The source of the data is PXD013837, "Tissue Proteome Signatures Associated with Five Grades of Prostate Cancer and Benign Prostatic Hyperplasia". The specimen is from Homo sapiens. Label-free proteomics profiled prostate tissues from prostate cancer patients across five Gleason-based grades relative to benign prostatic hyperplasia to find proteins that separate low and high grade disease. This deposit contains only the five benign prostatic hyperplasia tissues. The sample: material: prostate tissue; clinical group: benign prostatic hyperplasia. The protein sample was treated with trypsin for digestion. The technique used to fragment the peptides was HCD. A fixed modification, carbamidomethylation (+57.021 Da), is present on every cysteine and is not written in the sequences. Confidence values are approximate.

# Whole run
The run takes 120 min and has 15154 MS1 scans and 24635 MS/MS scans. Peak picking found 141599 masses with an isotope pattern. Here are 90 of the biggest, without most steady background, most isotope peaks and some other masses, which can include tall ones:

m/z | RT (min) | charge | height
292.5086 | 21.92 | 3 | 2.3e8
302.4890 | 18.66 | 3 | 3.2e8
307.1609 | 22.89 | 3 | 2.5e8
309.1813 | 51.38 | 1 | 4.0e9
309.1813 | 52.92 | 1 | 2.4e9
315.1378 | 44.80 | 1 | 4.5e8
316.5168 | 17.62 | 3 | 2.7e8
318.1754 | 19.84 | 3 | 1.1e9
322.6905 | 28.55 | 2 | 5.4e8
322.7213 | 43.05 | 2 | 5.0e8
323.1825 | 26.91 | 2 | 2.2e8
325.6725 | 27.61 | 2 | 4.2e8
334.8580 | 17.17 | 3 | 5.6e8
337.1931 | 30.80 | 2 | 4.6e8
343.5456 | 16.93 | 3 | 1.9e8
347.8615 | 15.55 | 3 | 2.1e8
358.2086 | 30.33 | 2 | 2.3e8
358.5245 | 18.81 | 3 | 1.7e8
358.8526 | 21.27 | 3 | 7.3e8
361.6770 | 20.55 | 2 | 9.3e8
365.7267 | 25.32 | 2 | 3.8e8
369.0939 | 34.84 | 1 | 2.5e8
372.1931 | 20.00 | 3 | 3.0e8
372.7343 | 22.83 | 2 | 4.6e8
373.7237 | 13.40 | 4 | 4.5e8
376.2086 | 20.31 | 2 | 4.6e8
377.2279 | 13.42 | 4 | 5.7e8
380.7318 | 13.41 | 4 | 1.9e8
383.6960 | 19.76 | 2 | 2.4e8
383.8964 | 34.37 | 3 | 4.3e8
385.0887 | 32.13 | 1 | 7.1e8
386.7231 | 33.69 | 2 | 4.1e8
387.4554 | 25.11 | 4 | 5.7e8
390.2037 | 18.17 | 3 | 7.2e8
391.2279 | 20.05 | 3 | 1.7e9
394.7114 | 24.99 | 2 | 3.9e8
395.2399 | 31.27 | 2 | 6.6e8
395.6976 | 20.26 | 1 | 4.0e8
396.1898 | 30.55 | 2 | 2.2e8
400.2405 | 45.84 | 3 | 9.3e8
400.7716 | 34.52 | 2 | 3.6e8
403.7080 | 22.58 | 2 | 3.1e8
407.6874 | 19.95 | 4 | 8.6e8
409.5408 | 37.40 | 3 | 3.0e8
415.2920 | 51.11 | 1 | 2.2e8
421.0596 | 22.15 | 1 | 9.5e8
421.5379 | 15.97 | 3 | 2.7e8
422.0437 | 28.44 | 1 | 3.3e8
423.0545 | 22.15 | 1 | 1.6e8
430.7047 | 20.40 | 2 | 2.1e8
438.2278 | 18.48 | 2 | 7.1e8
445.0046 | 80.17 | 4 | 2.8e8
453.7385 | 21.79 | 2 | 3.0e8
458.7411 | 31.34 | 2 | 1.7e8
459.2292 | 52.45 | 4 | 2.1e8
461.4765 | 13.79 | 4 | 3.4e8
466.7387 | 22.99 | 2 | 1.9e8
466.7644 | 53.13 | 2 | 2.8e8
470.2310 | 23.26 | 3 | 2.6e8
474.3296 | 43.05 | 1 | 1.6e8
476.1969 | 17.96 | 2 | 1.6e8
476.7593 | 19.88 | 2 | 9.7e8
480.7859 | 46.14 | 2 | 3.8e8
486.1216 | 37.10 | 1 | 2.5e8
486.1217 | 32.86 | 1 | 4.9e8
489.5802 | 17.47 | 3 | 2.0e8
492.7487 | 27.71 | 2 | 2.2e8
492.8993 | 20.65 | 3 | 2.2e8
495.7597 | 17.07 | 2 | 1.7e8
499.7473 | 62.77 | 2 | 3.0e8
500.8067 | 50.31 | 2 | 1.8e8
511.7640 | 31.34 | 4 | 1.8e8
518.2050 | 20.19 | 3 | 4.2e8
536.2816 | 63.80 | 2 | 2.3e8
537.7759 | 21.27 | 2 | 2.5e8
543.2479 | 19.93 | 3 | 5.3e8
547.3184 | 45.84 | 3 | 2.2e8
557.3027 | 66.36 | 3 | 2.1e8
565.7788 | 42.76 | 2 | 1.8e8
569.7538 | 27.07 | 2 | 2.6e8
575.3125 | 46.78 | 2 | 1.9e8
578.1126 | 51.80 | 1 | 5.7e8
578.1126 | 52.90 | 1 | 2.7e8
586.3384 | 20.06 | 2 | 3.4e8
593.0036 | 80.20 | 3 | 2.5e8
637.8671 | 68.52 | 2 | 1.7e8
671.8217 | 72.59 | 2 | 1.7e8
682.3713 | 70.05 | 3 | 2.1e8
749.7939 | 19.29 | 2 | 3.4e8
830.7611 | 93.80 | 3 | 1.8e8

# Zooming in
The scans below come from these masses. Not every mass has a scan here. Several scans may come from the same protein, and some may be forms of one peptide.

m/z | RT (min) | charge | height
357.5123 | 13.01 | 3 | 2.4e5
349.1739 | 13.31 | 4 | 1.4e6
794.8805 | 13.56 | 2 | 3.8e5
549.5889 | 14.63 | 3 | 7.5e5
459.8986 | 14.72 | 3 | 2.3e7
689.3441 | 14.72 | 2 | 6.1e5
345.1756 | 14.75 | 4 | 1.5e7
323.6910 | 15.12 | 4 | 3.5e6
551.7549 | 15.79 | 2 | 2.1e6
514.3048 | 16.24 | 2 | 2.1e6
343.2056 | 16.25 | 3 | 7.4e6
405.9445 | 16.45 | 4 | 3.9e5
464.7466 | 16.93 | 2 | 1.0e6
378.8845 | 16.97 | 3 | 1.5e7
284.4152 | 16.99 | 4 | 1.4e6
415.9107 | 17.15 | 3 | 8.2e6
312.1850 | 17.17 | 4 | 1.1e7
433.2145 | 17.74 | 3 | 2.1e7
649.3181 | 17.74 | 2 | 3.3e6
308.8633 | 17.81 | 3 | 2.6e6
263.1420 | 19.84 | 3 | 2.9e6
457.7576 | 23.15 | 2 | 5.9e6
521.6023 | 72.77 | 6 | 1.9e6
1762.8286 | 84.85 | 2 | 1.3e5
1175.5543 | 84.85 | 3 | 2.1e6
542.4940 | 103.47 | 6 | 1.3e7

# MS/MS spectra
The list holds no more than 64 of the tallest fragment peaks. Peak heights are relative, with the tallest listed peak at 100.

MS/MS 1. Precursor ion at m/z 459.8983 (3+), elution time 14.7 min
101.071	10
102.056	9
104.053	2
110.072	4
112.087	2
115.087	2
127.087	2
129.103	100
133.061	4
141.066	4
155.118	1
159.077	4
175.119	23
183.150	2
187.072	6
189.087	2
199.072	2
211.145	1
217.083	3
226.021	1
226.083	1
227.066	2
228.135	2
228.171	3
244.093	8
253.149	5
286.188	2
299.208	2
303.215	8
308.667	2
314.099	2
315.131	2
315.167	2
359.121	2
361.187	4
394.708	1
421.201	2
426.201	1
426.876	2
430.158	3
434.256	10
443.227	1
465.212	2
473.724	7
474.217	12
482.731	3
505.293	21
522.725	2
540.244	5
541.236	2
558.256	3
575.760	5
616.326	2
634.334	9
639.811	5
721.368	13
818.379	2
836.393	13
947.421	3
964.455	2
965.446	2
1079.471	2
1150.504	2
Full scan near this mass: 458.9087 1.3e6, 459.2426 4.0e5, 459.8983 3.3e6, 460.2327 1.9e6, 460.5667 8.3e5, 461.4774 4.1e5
Candidates, best first:
1. VKADQDSEAMKR: 99%
From: Talin-1 (TLN1, Q9Y490)
Ion assignments:
175.12 y1
303.22 y2
434.26 y3
505.29 y4
253.15 y4^2+
634.33 y5
721.37 y6
361.19 y6^2+
836.39 y7
964.46 y8
482.73 y8^2+
1079.47 y9
540.24 y9^2+
575.76 y10^2+
639.81 y11^2+
426.88 y11^3+
228.17 b2
299.21 b3
286.19 y2-NH3
616.33 y5-H2O
308.67 y5-H2O^2+
818.38 y7-H2O
947.42 y8-NH3
473.72 y8-H2O^2+
474.22 y8-NH3^2+
211.15 b2-NH3
159.08 int(AD-CO)
187.07 int(AD)
189.09 int(SE-CO)
199.07 int(SE-H2O)
217.08 int(SE)
244.09 int(DQ)
315.13 int(ADQ)
315.17 int(KAD)
359.12 int(DQD)
430.16 int(ADQD)
443.23 int(KADQ)
101.07 imm(Q)
102.06 imm(E)
104.05 imm(M)
112.09 imm(R-NH3)

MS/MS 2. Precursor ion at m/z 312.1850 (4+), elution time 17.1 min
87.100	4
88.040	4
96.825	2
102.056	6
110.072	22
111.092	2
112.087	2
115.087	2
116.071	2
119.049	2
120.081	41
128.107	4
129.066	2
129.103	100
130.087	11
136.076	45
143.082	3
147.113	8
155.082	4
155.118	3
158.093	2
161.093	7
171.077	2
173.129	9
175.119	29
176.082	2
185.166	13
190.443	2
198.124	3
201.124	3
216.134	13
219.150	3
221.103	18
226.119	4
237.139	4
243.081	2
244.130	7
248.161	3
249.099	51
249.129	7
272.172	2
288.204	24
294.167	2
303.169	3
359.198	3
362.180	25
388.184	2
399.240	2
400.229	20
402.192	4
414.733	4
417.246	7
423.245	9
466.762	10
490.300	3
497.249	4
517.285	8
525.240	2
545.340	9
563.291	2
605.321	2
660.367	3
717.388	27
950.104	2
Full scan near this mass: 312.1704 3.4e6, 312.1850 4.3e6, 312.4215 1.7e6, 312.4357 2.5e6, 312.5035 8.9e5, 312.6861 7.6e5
Candidates, best first:
1. LVTSKGDKELR: 99%
From: Fibrinogen alpha chain (FGA, P02671)
Ion assignments:
175.12 y1
288.20 y2
417.25 y3
545.34 y4
660.37 y5
717.39 y6
359.20 y6^2+
423.25 y7^2+
466.76 y8^2+
517.29 y9^2+
158.09 y1-NH3
414.73 y7-NH3^2+
185.17 a2
388.18 int(SKGD)
88.04 imm(D)
102.06 imm(E)
112.09 imm(R-NH3)

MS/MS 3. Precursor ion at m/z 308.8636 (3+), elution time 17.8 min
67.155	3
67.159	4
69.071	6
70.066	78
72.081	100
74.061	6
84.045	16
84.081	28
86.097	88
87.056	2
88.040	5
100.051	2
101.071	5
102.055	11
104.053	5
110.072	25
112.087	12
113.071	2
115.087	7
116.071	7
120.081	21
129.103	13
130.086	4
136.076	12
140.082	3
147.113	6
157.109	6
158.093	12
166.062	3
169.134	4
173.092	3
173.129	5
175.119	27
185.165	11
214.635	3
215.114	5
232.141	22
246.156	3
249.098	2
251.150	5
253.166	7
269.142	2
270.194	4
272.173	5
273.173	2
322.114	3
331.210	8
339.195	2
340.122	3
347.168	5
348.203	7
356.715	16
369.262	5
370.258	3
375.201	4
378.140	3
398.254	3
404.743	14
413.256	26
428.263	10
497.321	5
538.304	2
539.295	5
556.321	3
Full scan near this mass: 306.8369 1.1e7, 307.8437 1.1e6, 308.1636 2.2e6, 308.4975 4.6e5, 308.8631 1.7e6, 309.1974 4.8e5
Candidates, best first:
1. VIRQPVGR: 99%
From: Amine oxidase [flavin-containing] A (MAOA, P21397)
Ion assignments:
175.12 y1
232.14 y2
331.21 y3
428.26 y4
214.64 y4^2+
556.32 y5
356.72 y6^2+
413.26 y7^2+
369.26 b3
497.32 b4
157.11 y1-H2O
158.09 y1-NH3
215.11 y2-NH3
539.30 y5-NH3
348.20 y6-NH3^2+
404.74 y7-NH3^2+
185.17 a2
270.19 int(IR)
398.25 int(IRQ)
70.07 imm(P)
72.08 imm(V)
84.05 imm(Q-NH3)
86.10 imm(L/I)
101.07 imm(Q)
112.09 imm(R-NH3)

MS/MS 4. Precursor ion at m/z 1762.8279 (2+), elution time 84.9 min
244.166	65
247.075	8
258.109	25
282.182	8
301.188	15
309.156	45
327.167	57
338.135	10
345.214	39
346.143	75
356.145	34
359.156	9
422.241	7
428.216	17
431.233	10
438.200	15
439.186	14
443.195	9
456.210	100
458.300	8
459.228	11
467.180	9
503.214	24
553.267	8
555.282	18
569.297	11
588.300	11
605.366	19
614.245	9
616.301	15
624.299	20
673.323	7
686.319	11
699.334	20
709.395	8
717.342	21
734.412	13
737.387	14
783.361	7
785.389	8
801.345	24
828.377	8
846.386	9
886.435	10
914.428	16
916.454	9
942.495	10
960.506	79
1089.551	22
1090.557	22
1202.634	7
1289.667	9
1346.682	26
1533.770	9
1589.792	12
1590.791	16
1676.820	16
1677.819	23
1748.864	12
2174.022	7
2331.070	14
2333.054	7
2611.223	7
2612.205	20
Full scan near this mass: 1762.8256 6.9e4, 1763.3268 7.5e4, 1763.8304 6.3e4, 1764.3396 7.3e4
Candidates, best first:
1. VMDLPTQEPALGTTCYASGWGSIEPEEFLTPK: 99%
From: Prostate-specific antigen (KLK3, P07288)
Ion assignments:
244.17 y2
345.21 y3
458.30 y4
605.37 y5
734.41 y6
960.51 y8
1089.55 y9
1202.63 y10
1289.67 y11
1346.68 y12
1589.79 y14
1676.82 y15
2611.22 y24
346.14 b3
459.23 b4
785.39 b7
914.43 b8
942.50 y8-H2O
431.23 a4
886.44 a8
282.18 int(PAL)
309.16 int(PTQ-H2O)
327.17 int(PTQ)
338.14 int(EPE-H2O)
356.15 int(EPE)
359.16 int(TQE)
456.21 int(PTQE)
503.21 int(PEEF)
553.27 int(PTQEP)
616.30 int(PEEFL)
624.30 int(PTQEPA)
1090.56 y9 M+1
1590.79 y14 M+1
1677.82 y15 M+1
2612.21 y24 M+1

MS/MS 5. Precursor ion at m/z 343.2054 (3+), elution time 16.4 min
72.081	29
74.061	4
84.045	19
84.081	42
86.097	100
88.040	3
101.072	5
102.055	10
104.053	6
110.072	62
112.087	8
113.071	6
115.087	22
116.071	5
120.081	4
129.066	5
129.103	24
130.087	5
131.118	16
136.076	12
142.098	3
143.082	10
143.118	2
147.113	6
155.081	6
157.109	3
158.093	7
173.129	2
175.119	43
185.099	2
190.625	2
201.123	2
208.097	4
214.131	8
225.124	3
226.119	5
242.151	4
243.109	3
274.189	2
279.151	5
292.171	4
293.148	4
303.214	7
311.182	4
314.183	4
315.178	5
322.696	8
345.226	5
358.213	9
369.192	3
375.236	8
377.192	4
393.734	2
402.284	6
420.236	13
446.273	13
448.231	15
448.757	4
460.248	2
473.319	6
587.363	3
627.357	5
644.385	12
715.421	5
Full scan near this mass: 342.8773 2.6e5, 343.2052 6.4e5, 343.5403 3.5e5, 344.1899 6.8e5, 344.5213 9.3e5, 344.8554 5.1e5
Candidates, best first:
1. LQAAGNAVKR: 99%
From: Talin-1 (TLN1, Q9Y490) (or a close relative)
Ion assignments:
175.12 y1
303.21 y2
402.28 y3
473.32 y4
587.36 y5
644.39 y6
322.70 y6^2+
715.42 y7
358.21 y7^2+
393.73 y8^2+
242.15 b2
157.11 y1-H2O
158.09 y1-NH3
627.36 y6-NH3
314.18 y6-NH3^2+
225.12 b2-NH3
243.11 int(AGN)
72.08 imm(V)
84.05 imm(Q-NH3)
84.08 imm(K-NH3)
86.10 imm(L/I)
101.07 imm(Q)
112.09 imm(R-NH3)

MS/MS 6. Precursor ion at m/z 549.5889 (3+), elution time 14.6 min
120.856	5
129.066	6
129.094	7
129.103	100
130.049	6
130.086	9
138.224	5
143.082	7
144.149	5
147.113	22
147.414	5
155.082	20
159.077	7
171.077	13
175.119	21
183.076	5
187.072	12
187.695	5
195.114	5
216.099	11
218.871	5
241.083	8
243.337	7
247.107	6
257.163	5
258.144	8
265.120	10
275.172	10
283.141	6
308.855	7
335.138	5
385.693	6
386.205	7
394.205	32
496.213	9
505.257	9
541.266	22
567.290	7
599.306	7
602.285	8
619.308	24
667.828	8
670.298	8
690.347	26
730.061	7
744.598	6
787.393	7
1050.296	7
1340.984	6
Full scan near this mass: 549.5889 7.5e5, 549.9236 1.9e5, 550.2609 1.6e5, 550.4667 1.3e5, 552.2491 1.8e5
Candidates, best first:
1. EAKTEEDGPANTEQK: 90%
From: Zinc finger and SCAN domain-containing protein 18 (ZSCAN18, Q8TBC5)
Ion assignments:
147.11 y1
275.17 y2
505.26 y4
619.31 y5
690.35 y6
787.39 y7
394.21 y7^2+
129.10 y1-H2O
130.09 y1-NH3
257.16 y2-H2O
258.14 y2-NH3
386.21 y3-H2O
602.29 y5-NH3
385.69 y7-NH3^2+
183.08 b2-H2O
541.27 b5-H2O
670.30 b6-H2O
283.14 int(PAN)

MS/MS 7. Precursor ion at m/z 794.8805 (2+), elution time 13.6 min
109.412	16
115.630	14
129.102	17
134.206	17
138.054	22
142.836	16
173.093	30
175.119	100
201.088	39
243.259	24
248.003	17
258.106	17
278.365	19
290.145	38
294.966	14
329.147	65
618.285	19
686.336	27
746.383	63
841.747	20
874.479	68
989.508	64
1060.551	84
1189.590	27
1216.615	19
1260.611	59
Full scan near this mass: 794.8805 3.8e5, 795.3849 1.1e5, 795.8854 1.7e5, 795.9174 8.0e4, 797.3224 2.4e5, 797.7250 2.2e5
Candidates, best first:
1. AEQAEADKKQAEDR: 99%
From: Tropomyosin beta chain (TPM2, P07951)
Ion assignments:
175.12 y1
290.15 y2
618.29 y5
746.38 y6
874.48 y7
989.51 y8
1060.55 y9
1189.59 y10
1260.61 y11
201.09 b2
329.15 b3
686.34 y12-NH3^2+
173.09 a2

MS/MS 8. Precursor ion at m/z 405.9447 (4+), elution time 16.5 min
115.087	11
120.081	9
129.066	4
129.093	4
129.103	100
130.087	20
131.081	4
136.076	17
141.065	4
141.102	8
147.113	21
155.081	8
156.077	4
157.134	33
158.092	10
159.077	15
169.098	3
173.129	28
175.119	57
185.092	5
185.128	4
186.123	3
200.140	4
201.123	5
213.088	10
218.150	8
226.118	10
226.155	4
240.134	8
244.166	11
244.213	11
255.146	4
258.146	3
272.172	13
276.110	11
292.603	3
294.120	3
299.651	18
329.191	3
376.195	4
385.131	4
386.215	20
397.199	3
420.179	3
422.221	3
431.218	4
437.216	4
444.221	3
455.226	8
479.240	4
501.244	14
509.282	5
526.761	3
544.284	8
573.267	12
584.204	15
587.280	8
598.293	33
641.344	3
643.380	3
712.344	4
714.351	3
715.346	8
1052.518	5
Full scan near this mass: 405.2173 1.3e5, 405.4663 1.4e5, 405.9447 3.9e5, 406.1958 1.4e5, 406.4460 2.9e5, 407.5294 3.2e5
Candidates, best first:
1. ALSCHPDKNPDNPR: 99%
From: DnaJ homolog subfamily C member 17 (DNAJC17, Q9NVM6)
Ion assignments:
175.12 y1
272.17 y2
386.22 y3
501.24 y4
598.29 y5
299.65 y5^2+
712.34 y6
1052.52 y9
526.76 y9^2+
397.20 y10^3+
185.13 b2
158.09 y1-NH3
255.15 y2-NH3
157.13 a2
244.17 a3
385.13 int(SCH)
455.23 int(PDKN)

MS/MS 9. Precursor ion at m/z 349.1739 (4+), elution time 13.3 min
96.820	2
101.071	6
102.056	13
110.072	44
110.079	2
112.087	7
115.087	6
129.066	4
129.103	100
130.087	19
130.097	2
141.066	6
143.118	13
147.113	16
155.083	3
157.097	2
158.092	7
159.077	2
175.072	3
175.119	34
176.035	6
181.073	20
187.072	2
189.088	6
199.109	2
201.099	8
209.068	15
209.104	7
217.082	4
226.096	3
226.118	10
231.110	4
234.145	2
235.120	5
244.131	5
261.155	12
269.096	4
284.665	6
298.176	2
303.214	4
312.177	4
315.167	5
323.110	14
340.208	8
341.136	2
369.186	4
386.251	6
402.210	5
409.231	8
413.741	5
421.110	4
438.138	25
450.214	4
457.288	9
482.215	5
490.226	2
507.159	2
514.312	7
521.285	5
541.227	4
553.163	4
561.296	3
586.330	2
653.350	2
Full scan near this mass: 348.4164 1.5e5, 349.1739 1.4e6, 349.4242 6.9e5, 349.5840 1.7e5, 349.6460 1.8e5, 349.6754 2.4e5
Against scan 1, this peptide measures about 15.99 Da heavier. Shared peaks include scan 1's y1 and y2. Moved by the same mass, divided by the ion's charge: scan 1's y4 to 521.29, y6^2+ to 369.19.
Candidates, best first:
1. VKADQDSEAM[+15.9949]KR: 90%
From: Talin-1 (TLN1, Q9Y490)
Ion assignments:
175.12 y1
303.21 y2
521.29 y4
369.19 y6^2+
158.09 y1-NH3
386.25 y3-CH4SO
457.29 y4-CH4SO
586.33 y5-CH4SO
482.22 y8-NH3^2+
199.11 b4-NH3^2+
101.07 imm(Q)
102.06 imm(E)
112.09 imm(R-NH3)

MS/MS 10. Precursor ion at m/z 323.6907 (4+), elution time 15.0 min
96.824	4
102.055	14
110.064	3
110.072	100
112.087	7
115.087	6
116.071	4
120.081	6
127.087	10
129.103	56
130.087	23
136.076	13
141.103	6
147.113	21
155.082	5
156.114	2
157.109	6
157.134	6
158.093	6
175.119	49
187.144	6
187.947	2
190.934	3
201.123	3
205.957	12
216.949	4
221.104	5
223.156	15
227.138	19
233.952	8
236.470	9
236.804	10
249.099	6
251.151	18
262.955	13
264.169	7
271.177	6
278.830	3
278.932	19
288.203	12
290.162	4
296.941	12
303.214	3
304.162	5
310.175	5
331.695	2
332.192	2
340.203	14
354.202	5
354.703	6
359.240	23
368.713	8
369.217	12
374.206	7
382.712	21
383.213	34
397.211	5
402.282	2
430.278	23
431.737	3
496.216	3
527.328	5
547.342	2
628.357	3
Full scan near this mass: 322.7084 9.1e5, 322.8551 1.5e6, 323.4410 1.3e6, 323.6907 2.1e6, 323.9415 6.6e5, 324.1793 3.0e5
Candidates, best first:
1. RKGVEHGPAAIR at M+1: 99%
From: Arginase-2, mitochondrial (ARG2, P78540)
Ion assignments:
175.12 y1
288.20 y2
359.24 y3
430.28 y4
527.33 y5
264.17 y5^2+
354.20 b6^2+
236.47 b6^3+
382.71 b7^2+
157.11 y1-H2O
158.09 y1-NH3
271.18 y2-NH3
102.06 imm(E)
110.07 imm(H)
112.09 imm(R-NH3)
236.80 b6^3+ M+1
354.70 b6^2+ M+1
383.21 b7^2+ M+1

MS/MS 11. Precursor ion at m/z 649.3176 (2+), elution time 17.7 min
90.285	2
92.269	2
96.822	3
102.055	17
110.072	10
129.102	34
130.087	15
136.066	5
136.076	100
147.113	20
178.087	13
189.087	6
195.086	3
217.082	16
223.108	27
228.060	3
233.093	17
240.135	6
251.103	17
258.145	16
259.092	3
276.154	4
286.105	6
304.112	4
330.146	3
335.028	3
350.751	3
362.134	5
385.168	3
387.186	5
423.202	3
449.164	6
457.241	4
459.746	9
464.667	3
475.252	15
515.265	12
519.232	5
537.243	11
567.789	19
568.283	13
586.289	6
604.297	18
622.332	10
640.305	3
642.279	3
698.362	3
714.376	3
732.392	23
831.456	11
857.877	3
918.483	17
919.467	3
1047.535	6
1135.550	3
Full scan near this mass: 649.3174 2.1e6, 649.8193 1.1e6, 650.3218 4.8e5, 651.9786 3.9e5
Candidates, best first:
1. YSESVKEAQEK: 99%
From: Tropomyosin beta chain (TPM2, P07951)
Ion assignments:
147.11 y1
276.15 y2
475.25 y4
604.30 y5
732.39 y6
831.46 y7
918.48 y8
459.75 y8^2+
1047.54 y9
567.79 y10^2+
251.10 b2
129.10 y1-H2O
130.09 y1-NH3
258.15 y2-H2O
387.19 y3-NH3
457.24 y4-H2O
586.29 y5-H2O
714.38 y6-H2O
515.27 y9-H2O^2+
233.09 b2-H2O
362.13 b3-H2O
449.16 b4-H2O
223.11 a2
640.31 parent-H2O^2+
189.09 int(SE-CO)
217.08 int(SE)
286.11 int(SES-H2O)
304.11 int(SES)
102.06 imm(E)
136.08 imm(Y)

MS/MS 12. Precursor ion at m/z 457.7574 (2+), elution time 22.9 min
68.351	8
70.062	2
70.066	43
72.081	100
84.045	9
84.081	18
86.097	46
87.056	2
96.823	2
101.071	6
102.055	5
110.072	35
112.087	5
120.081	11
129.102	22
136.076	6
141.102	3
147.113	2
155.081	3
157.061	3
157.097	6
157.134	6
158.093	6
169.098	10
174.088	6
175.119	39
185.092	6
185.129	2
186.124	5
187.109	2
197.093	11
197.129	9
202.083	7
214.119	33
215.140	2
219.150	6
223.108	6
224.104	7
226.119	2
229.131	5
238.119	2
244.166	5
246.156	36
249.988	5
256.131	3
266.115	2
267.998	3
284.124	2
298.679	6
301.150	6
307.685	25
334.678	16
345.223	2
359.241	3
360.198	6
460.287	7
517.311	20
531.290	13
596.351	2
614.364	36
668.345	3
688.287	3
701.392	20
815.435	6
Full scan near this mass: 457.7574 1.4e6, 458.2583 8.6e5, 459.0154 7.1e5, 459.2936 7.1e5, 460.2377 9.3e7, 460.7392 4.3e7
Candidates, best first:
1. VNSPGTLAR: 99%
From: Smoothelin (SMTN, P53814)
Ion assignments:
175.12 y1
246.16 y2
359.24 y3
460.29 y4
517.31 y5
614.36 y6
307.69 y6^2+
701.39 y7
815.44 y8
214.12 b2
301.15 b3
158.09 y1-NH3
229.13 y2-NH3
596.35 y6-H2O
298.68 y6-H2O^2+
197.09 b2-NH3
284.12 b3-NH3
186.12 a2
155.08 int(PG)
157.10 int(SP-CO)
157.13 int(LA-CO)
174.09 int(NS-CO)
185.09 int(SP)
185.13 int(LA)
197.13 int(TL-H2O)
202.08 int(NS)
215.14 int(TL)
238.12 int(PGT-H2O)
256.13 int(PGT)
70.07 imm(P)
72.08 imm(V)
86.10 imm(L/I)
87.06 imm(N)
112.09 imm(R-NH3)

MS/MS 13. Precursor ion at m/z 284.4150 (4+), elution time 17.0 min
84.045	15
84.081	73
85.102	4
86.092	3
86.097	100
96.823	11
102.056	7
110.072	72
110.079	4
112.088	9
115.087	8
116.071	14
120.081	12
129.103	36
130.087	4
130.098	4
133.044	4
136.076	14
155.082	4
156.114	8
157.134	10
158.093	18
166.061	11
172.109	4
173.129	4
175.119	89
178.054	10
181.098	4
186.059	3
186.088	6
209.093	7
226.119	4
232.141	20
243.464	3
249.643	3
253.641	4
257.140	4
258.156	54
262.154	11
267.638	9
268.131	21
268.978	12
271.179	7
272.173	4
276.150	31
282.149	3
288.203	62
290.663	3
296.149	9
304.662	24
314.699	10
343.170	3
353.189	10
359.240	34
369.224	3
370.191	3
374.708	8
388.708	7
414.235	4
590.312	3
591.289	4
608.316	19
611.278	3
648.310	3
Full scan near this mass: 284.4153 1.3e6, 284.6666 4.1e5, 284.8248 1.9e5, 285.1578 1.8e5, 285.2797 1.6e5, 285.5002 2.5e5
Candidates, best first:
1. KGVEHGPAAIR: 99%
From: Arginase-2, mitochondrial (ARG2, P78540)
Ion assignments:
175.12 y1
288.20 y2
359.24 y3
414.24 b4
276.15 b5^2+
608.32 b6
304.66 b6^2+
353.19 b7^2+
388.71 b8^2+
158.09 y1-NH3
271.18 y2-NH3
267.64 b5-NH3^2+
591.29 b6-NH3
296.15 b6-NH3^2+
155.08 int(GP)
226.12 int(GPA)
84.05 imm(E-H2O)
84.08 imm(K-NH3)
86.10 imm(L/I)
102.06 imm(E)
110.07 imm(H)
112.09 imm(R-NH3)

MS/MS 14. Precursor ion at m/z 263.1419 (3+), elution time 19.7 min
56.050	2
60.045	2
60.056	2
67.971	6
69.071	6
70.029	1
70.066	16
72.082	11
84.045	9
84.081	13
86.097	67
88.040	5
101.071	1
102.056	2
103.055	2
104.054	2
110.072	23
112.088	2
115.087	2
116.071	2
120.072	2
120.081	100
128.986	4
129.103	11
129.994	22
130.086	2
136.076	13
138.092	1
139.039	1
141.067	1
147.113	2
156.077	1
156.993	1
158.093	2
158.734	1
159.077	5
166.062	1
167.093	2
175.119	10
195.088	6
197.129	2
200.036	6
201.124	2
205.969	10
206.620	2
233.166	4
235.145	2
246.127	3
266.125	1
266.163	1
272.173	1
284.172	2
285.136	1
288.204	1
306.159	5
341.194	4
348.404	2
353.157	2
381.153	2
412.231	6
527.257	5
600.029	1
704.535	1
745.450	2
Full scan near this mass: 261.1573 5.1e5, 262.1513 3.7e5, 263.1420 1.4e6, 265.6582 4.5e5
Candidates, best first:
1. FLDAGHK: 98%
From: Protein disulfide-isomerase A3 (PDIA3, P30101)
Ion assignments:
147.11 y1
284.17 y2
341.19 y3
412.23 y4
206.62 y4^2+
527.26 y5
129.10 y1-H2O
130.09 y1-NH3
266.16 y2-H2O
233.17 a2
167.09 int(GH-CO)
195.09 int(GH)
266.13 int(AGH)
381.15 int(DAGH)
84.08 imm(K-NH3)
86.10 imm(L/I)
88.04 imm(D)
110.07 imm(H)
120.08 imm(F)

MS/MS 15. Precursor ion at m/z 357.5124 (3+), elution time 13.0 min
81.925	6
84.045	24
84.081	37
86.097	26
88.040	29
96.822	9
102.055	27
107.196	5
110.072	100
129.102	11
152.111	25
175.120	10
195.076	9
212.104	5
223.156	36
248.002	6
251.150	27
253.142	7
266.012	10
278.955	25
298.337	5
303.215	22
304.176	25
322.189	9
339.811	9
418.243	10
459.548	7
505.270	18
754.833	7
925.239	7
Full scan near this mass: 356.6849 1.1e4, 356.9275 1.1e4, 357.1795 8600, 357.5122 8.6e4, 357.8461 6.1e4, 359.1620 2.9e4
Candidates, best first:
1. HIAEDSDRK: 99%
From: Tropomyosin beta chain (TPM2, P07951)
Ion assignments:
303.22 y2
152.11 y2^2+
418.24 y3
505.27 y4
253.14 y4^2+
251.15 b2
322.19 b3
129.10 y1-H2O
304.18 b3-H2O
223.16 a2
84.05 imm(E-H2O)
84.08 imm(K-NH3)
86.10 imm(L/I)
88.04 imm(D)
102.06 imm(E)
110.07 imm(H)

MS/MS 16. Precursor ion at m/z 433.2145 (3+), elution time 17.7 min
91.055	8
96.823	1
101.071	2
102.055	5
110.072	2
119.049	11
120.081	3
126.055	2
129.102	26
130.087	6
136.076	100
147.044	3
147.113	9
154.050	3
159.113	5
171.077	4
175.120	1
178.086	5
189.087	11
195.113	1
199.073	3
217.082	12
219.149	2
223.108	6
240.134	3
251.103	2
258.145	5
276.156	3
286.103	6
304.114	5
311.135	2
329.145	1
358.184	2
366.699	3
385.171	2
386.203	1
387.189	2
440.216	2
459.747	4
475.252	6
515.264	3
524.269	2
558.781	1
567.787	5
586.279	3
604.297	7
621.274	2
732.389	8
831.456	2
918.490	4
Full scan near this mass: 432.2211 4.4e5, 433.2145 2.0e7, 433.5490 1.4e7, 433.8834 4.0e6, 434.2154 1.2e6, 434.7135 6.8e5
The same neutral mass as scan 11, in a different charge state and at about the same time. Shared peaks include scan 11's y2, y4, y5, y6, y7, y8, y8^2+ and y10^2+.
Candidates, best first:
1. YSESVKEAQEK: 99%
From: Tropomyosin beta chain (TPM2, P07951)
Ion assignments:
147.11 y1
276.16 y2
475.25 y4
604.30 y5
732.39 y6
366.70 y6^2+
831.46 y7
918.49 y8
459.75 y8^2+
524.27 y9^2+
567.79 y10^2+
251.10 b2
129.10 y1-H2O
130.09 y1-NH3
258.15 y2-H2O
386.20 y3-H2O
387.19 y3-NH3
586.28 y5-H2O
358.18 y6-NH3^2+
515.26 y9-H2O^2+
558.78 y10-H2O^2+
223.11 a2
189.09 int(SE-CO)
199.07 int(SE-H2O)
217.08 int(SE)
286.10 int(SES-H2O)
304.11 int(SES)
311.14 int(EAQ-H2O)
329.15 int(EAQ)
101.07 imm(Q)
102.06 imm(E)
136.08 imm(Y)

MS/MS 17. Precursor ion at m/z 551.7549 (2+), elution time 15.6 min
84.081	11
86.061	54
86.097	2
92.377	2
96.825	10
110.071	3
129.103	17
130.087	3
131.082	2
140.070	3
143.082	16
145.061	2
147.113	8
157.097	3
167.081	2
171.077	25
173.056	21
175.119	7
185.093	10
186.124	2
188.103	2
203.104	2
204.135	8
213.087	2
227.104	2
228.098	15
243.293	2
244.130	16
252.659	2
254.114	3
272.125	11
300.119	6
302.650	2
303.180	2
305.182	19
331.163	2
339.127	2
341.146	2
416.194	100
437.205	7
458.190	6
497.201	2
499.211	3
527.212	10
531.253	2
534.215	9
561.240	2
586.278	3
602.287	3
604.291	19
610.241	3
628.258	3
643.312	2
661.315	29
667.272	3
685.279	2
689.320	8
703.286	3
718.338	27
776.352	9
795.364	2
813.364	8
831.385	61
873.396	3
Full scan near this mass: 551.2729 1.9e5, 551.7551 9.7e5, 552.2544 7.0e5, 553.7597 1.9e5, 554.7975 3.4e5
Candidates, best first:
1. [-17.0265]-QTDAQSASSPK: 90%
From: Glutamate receptor-interacting protein 1 (GRIP1, Q9Y3R0)
Ion assignments:
147.11 y1
213.09 b2
527.21 b5
685.28 b7
129.10 y1-H2O
130.09 y1-NH3
873.40 y9-NH3
437.21 y9-NH3^2+
667.27 b7-H2O
185.09 a2
300.12 a3
499.21 a5
84.08 imm(K-NH3)

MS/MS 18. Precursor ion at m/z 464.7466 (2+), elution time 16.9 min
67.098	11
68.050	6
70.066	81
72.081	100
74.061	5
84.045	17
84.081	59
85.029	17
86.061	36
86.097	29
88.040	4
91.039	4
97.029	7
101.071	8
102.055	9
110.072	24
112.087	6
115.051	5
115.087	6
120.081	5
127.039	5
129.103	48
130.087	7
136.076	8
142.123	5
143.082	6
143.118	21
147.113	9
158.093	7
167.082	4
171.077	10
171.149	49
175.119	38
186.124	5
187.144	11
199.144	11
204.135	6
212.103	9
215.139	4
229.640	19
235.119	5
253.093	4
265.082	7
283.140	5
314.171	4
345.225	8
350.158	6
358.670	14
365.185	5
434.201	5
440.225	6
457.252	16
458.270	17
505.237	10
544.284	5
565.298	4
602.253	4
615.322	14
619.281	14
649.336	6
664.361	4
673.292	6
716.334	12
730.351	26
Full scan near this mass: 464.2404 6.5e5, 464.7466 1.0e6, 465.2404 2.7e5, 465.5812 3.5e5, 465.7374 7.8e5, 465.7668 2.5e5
Candidates, best first:
1. VVDASPGQR: 99%
From: Papilin (PAPLN, O95428)
Ion assignments:
175.12 y1
457.25 y4
544.28 y5
615.32 y6
730.35 y7
199.14 b2
314.17 b3
158.09 y1-NH3
440.23 y4-NH3
171.15 a2
283.14 int(PGQ)
70.07 imm(P)
72.08 imm(V)
84.05 imm(Q-NH3)
88.04 imm(D)
101.07 imm(Q)
112.09 imm(R-NH3)

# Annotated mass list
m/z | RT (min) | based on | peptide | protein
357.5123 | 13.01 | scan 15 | HIAEDSDRK | TPM2
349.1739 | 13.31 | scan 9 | VKADQDSEAM[+15.9949]KR | TLN1
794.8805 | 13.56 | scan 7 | AEQAEADKKQAEDR | TPM2
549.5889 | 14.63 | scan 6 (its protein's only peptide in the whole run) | EAKTEEDGPANTEQK | ZSCAN18 (rests on one peptide)
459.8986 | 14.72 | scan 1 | VKADQDSEAMKR | TLN1
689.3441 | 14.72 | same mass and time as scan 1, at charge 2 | VKADQDSEAMKR | TLN1
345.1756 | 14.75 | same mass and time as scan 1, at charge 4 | VKADQDSEAMKR | TLN1
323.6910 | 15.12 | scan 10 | RKGVEHGPAAIR at M+1 | ARG2
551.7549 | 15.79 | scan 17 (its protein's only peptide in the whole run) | [-17.0265]-QTDAQSASSPK | GRIP1 (rests on one peptide)
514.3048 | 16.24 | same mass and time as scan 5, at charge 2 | LQAAGNAVKR | TLN1 (or a close relative)
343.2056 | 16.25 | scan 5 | LQAAGNAVKR | TLN1 (or a close relative)
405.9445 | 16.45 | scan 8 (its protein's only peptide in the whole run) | ALSCHPDKNPDNPR | DNAJC17 (rests on one peptide)
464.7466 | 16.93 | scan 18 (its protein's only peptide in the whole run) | VVDASPGQR | PAPLN (rests on one peptide)
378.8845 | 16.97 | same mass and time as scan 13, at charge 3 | KGVEHGPAAIR | ARG2
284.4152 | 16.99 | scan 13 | KGVEHGPAAIR | ARG2
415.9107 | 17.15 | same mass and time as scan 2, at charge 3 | LVTSKGDKELR | FGA
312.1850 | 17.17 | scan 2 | LVTSKGDKELR | FGA
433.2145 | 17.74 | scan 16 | YSESVKEAQEK | TPM2
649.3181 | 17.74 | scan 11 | YSESVKEAQEK | TPM2
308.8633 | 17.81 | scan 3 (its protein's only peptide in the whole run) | VIRQPVGR | MAOA (rests on one peptide)
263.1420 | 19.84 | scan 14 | FLDAGHK | PDIA3
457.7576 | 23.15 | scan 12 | VNSPGTLAR | SMTN
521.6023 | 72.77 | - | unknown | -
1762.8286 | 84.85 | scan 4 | VMDLPTQEPALGTTCYASGWGSIEPEEFLTPK | KLK3
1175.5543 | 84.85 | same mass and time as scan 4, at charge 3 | VMDLPTQEPALGTTCYASGWGSIEPEEFLTPK | KLK3
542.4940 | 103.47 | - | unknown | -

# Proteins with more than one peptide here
- Scans 1, 5 and 9: 2 peptides of Talin-1 (TLN1, Q9Y490). These scans cover residues 2444-2465 of its 2541 residues. 1 of the peptides could also come from a close relative.
- Scans 7, 11, 15 and 16: 3 peptides of Tropomyosin beta chain (TPM2, P07951). These scans cover residues 22-35, 60-70 and 153-161 of its 284 residues.
- Scans 10 and 13: 2 peptides of Arginase-2, mitochondrial (ARG2, P78540). These scans cover residues 39-50 of its 354 residues.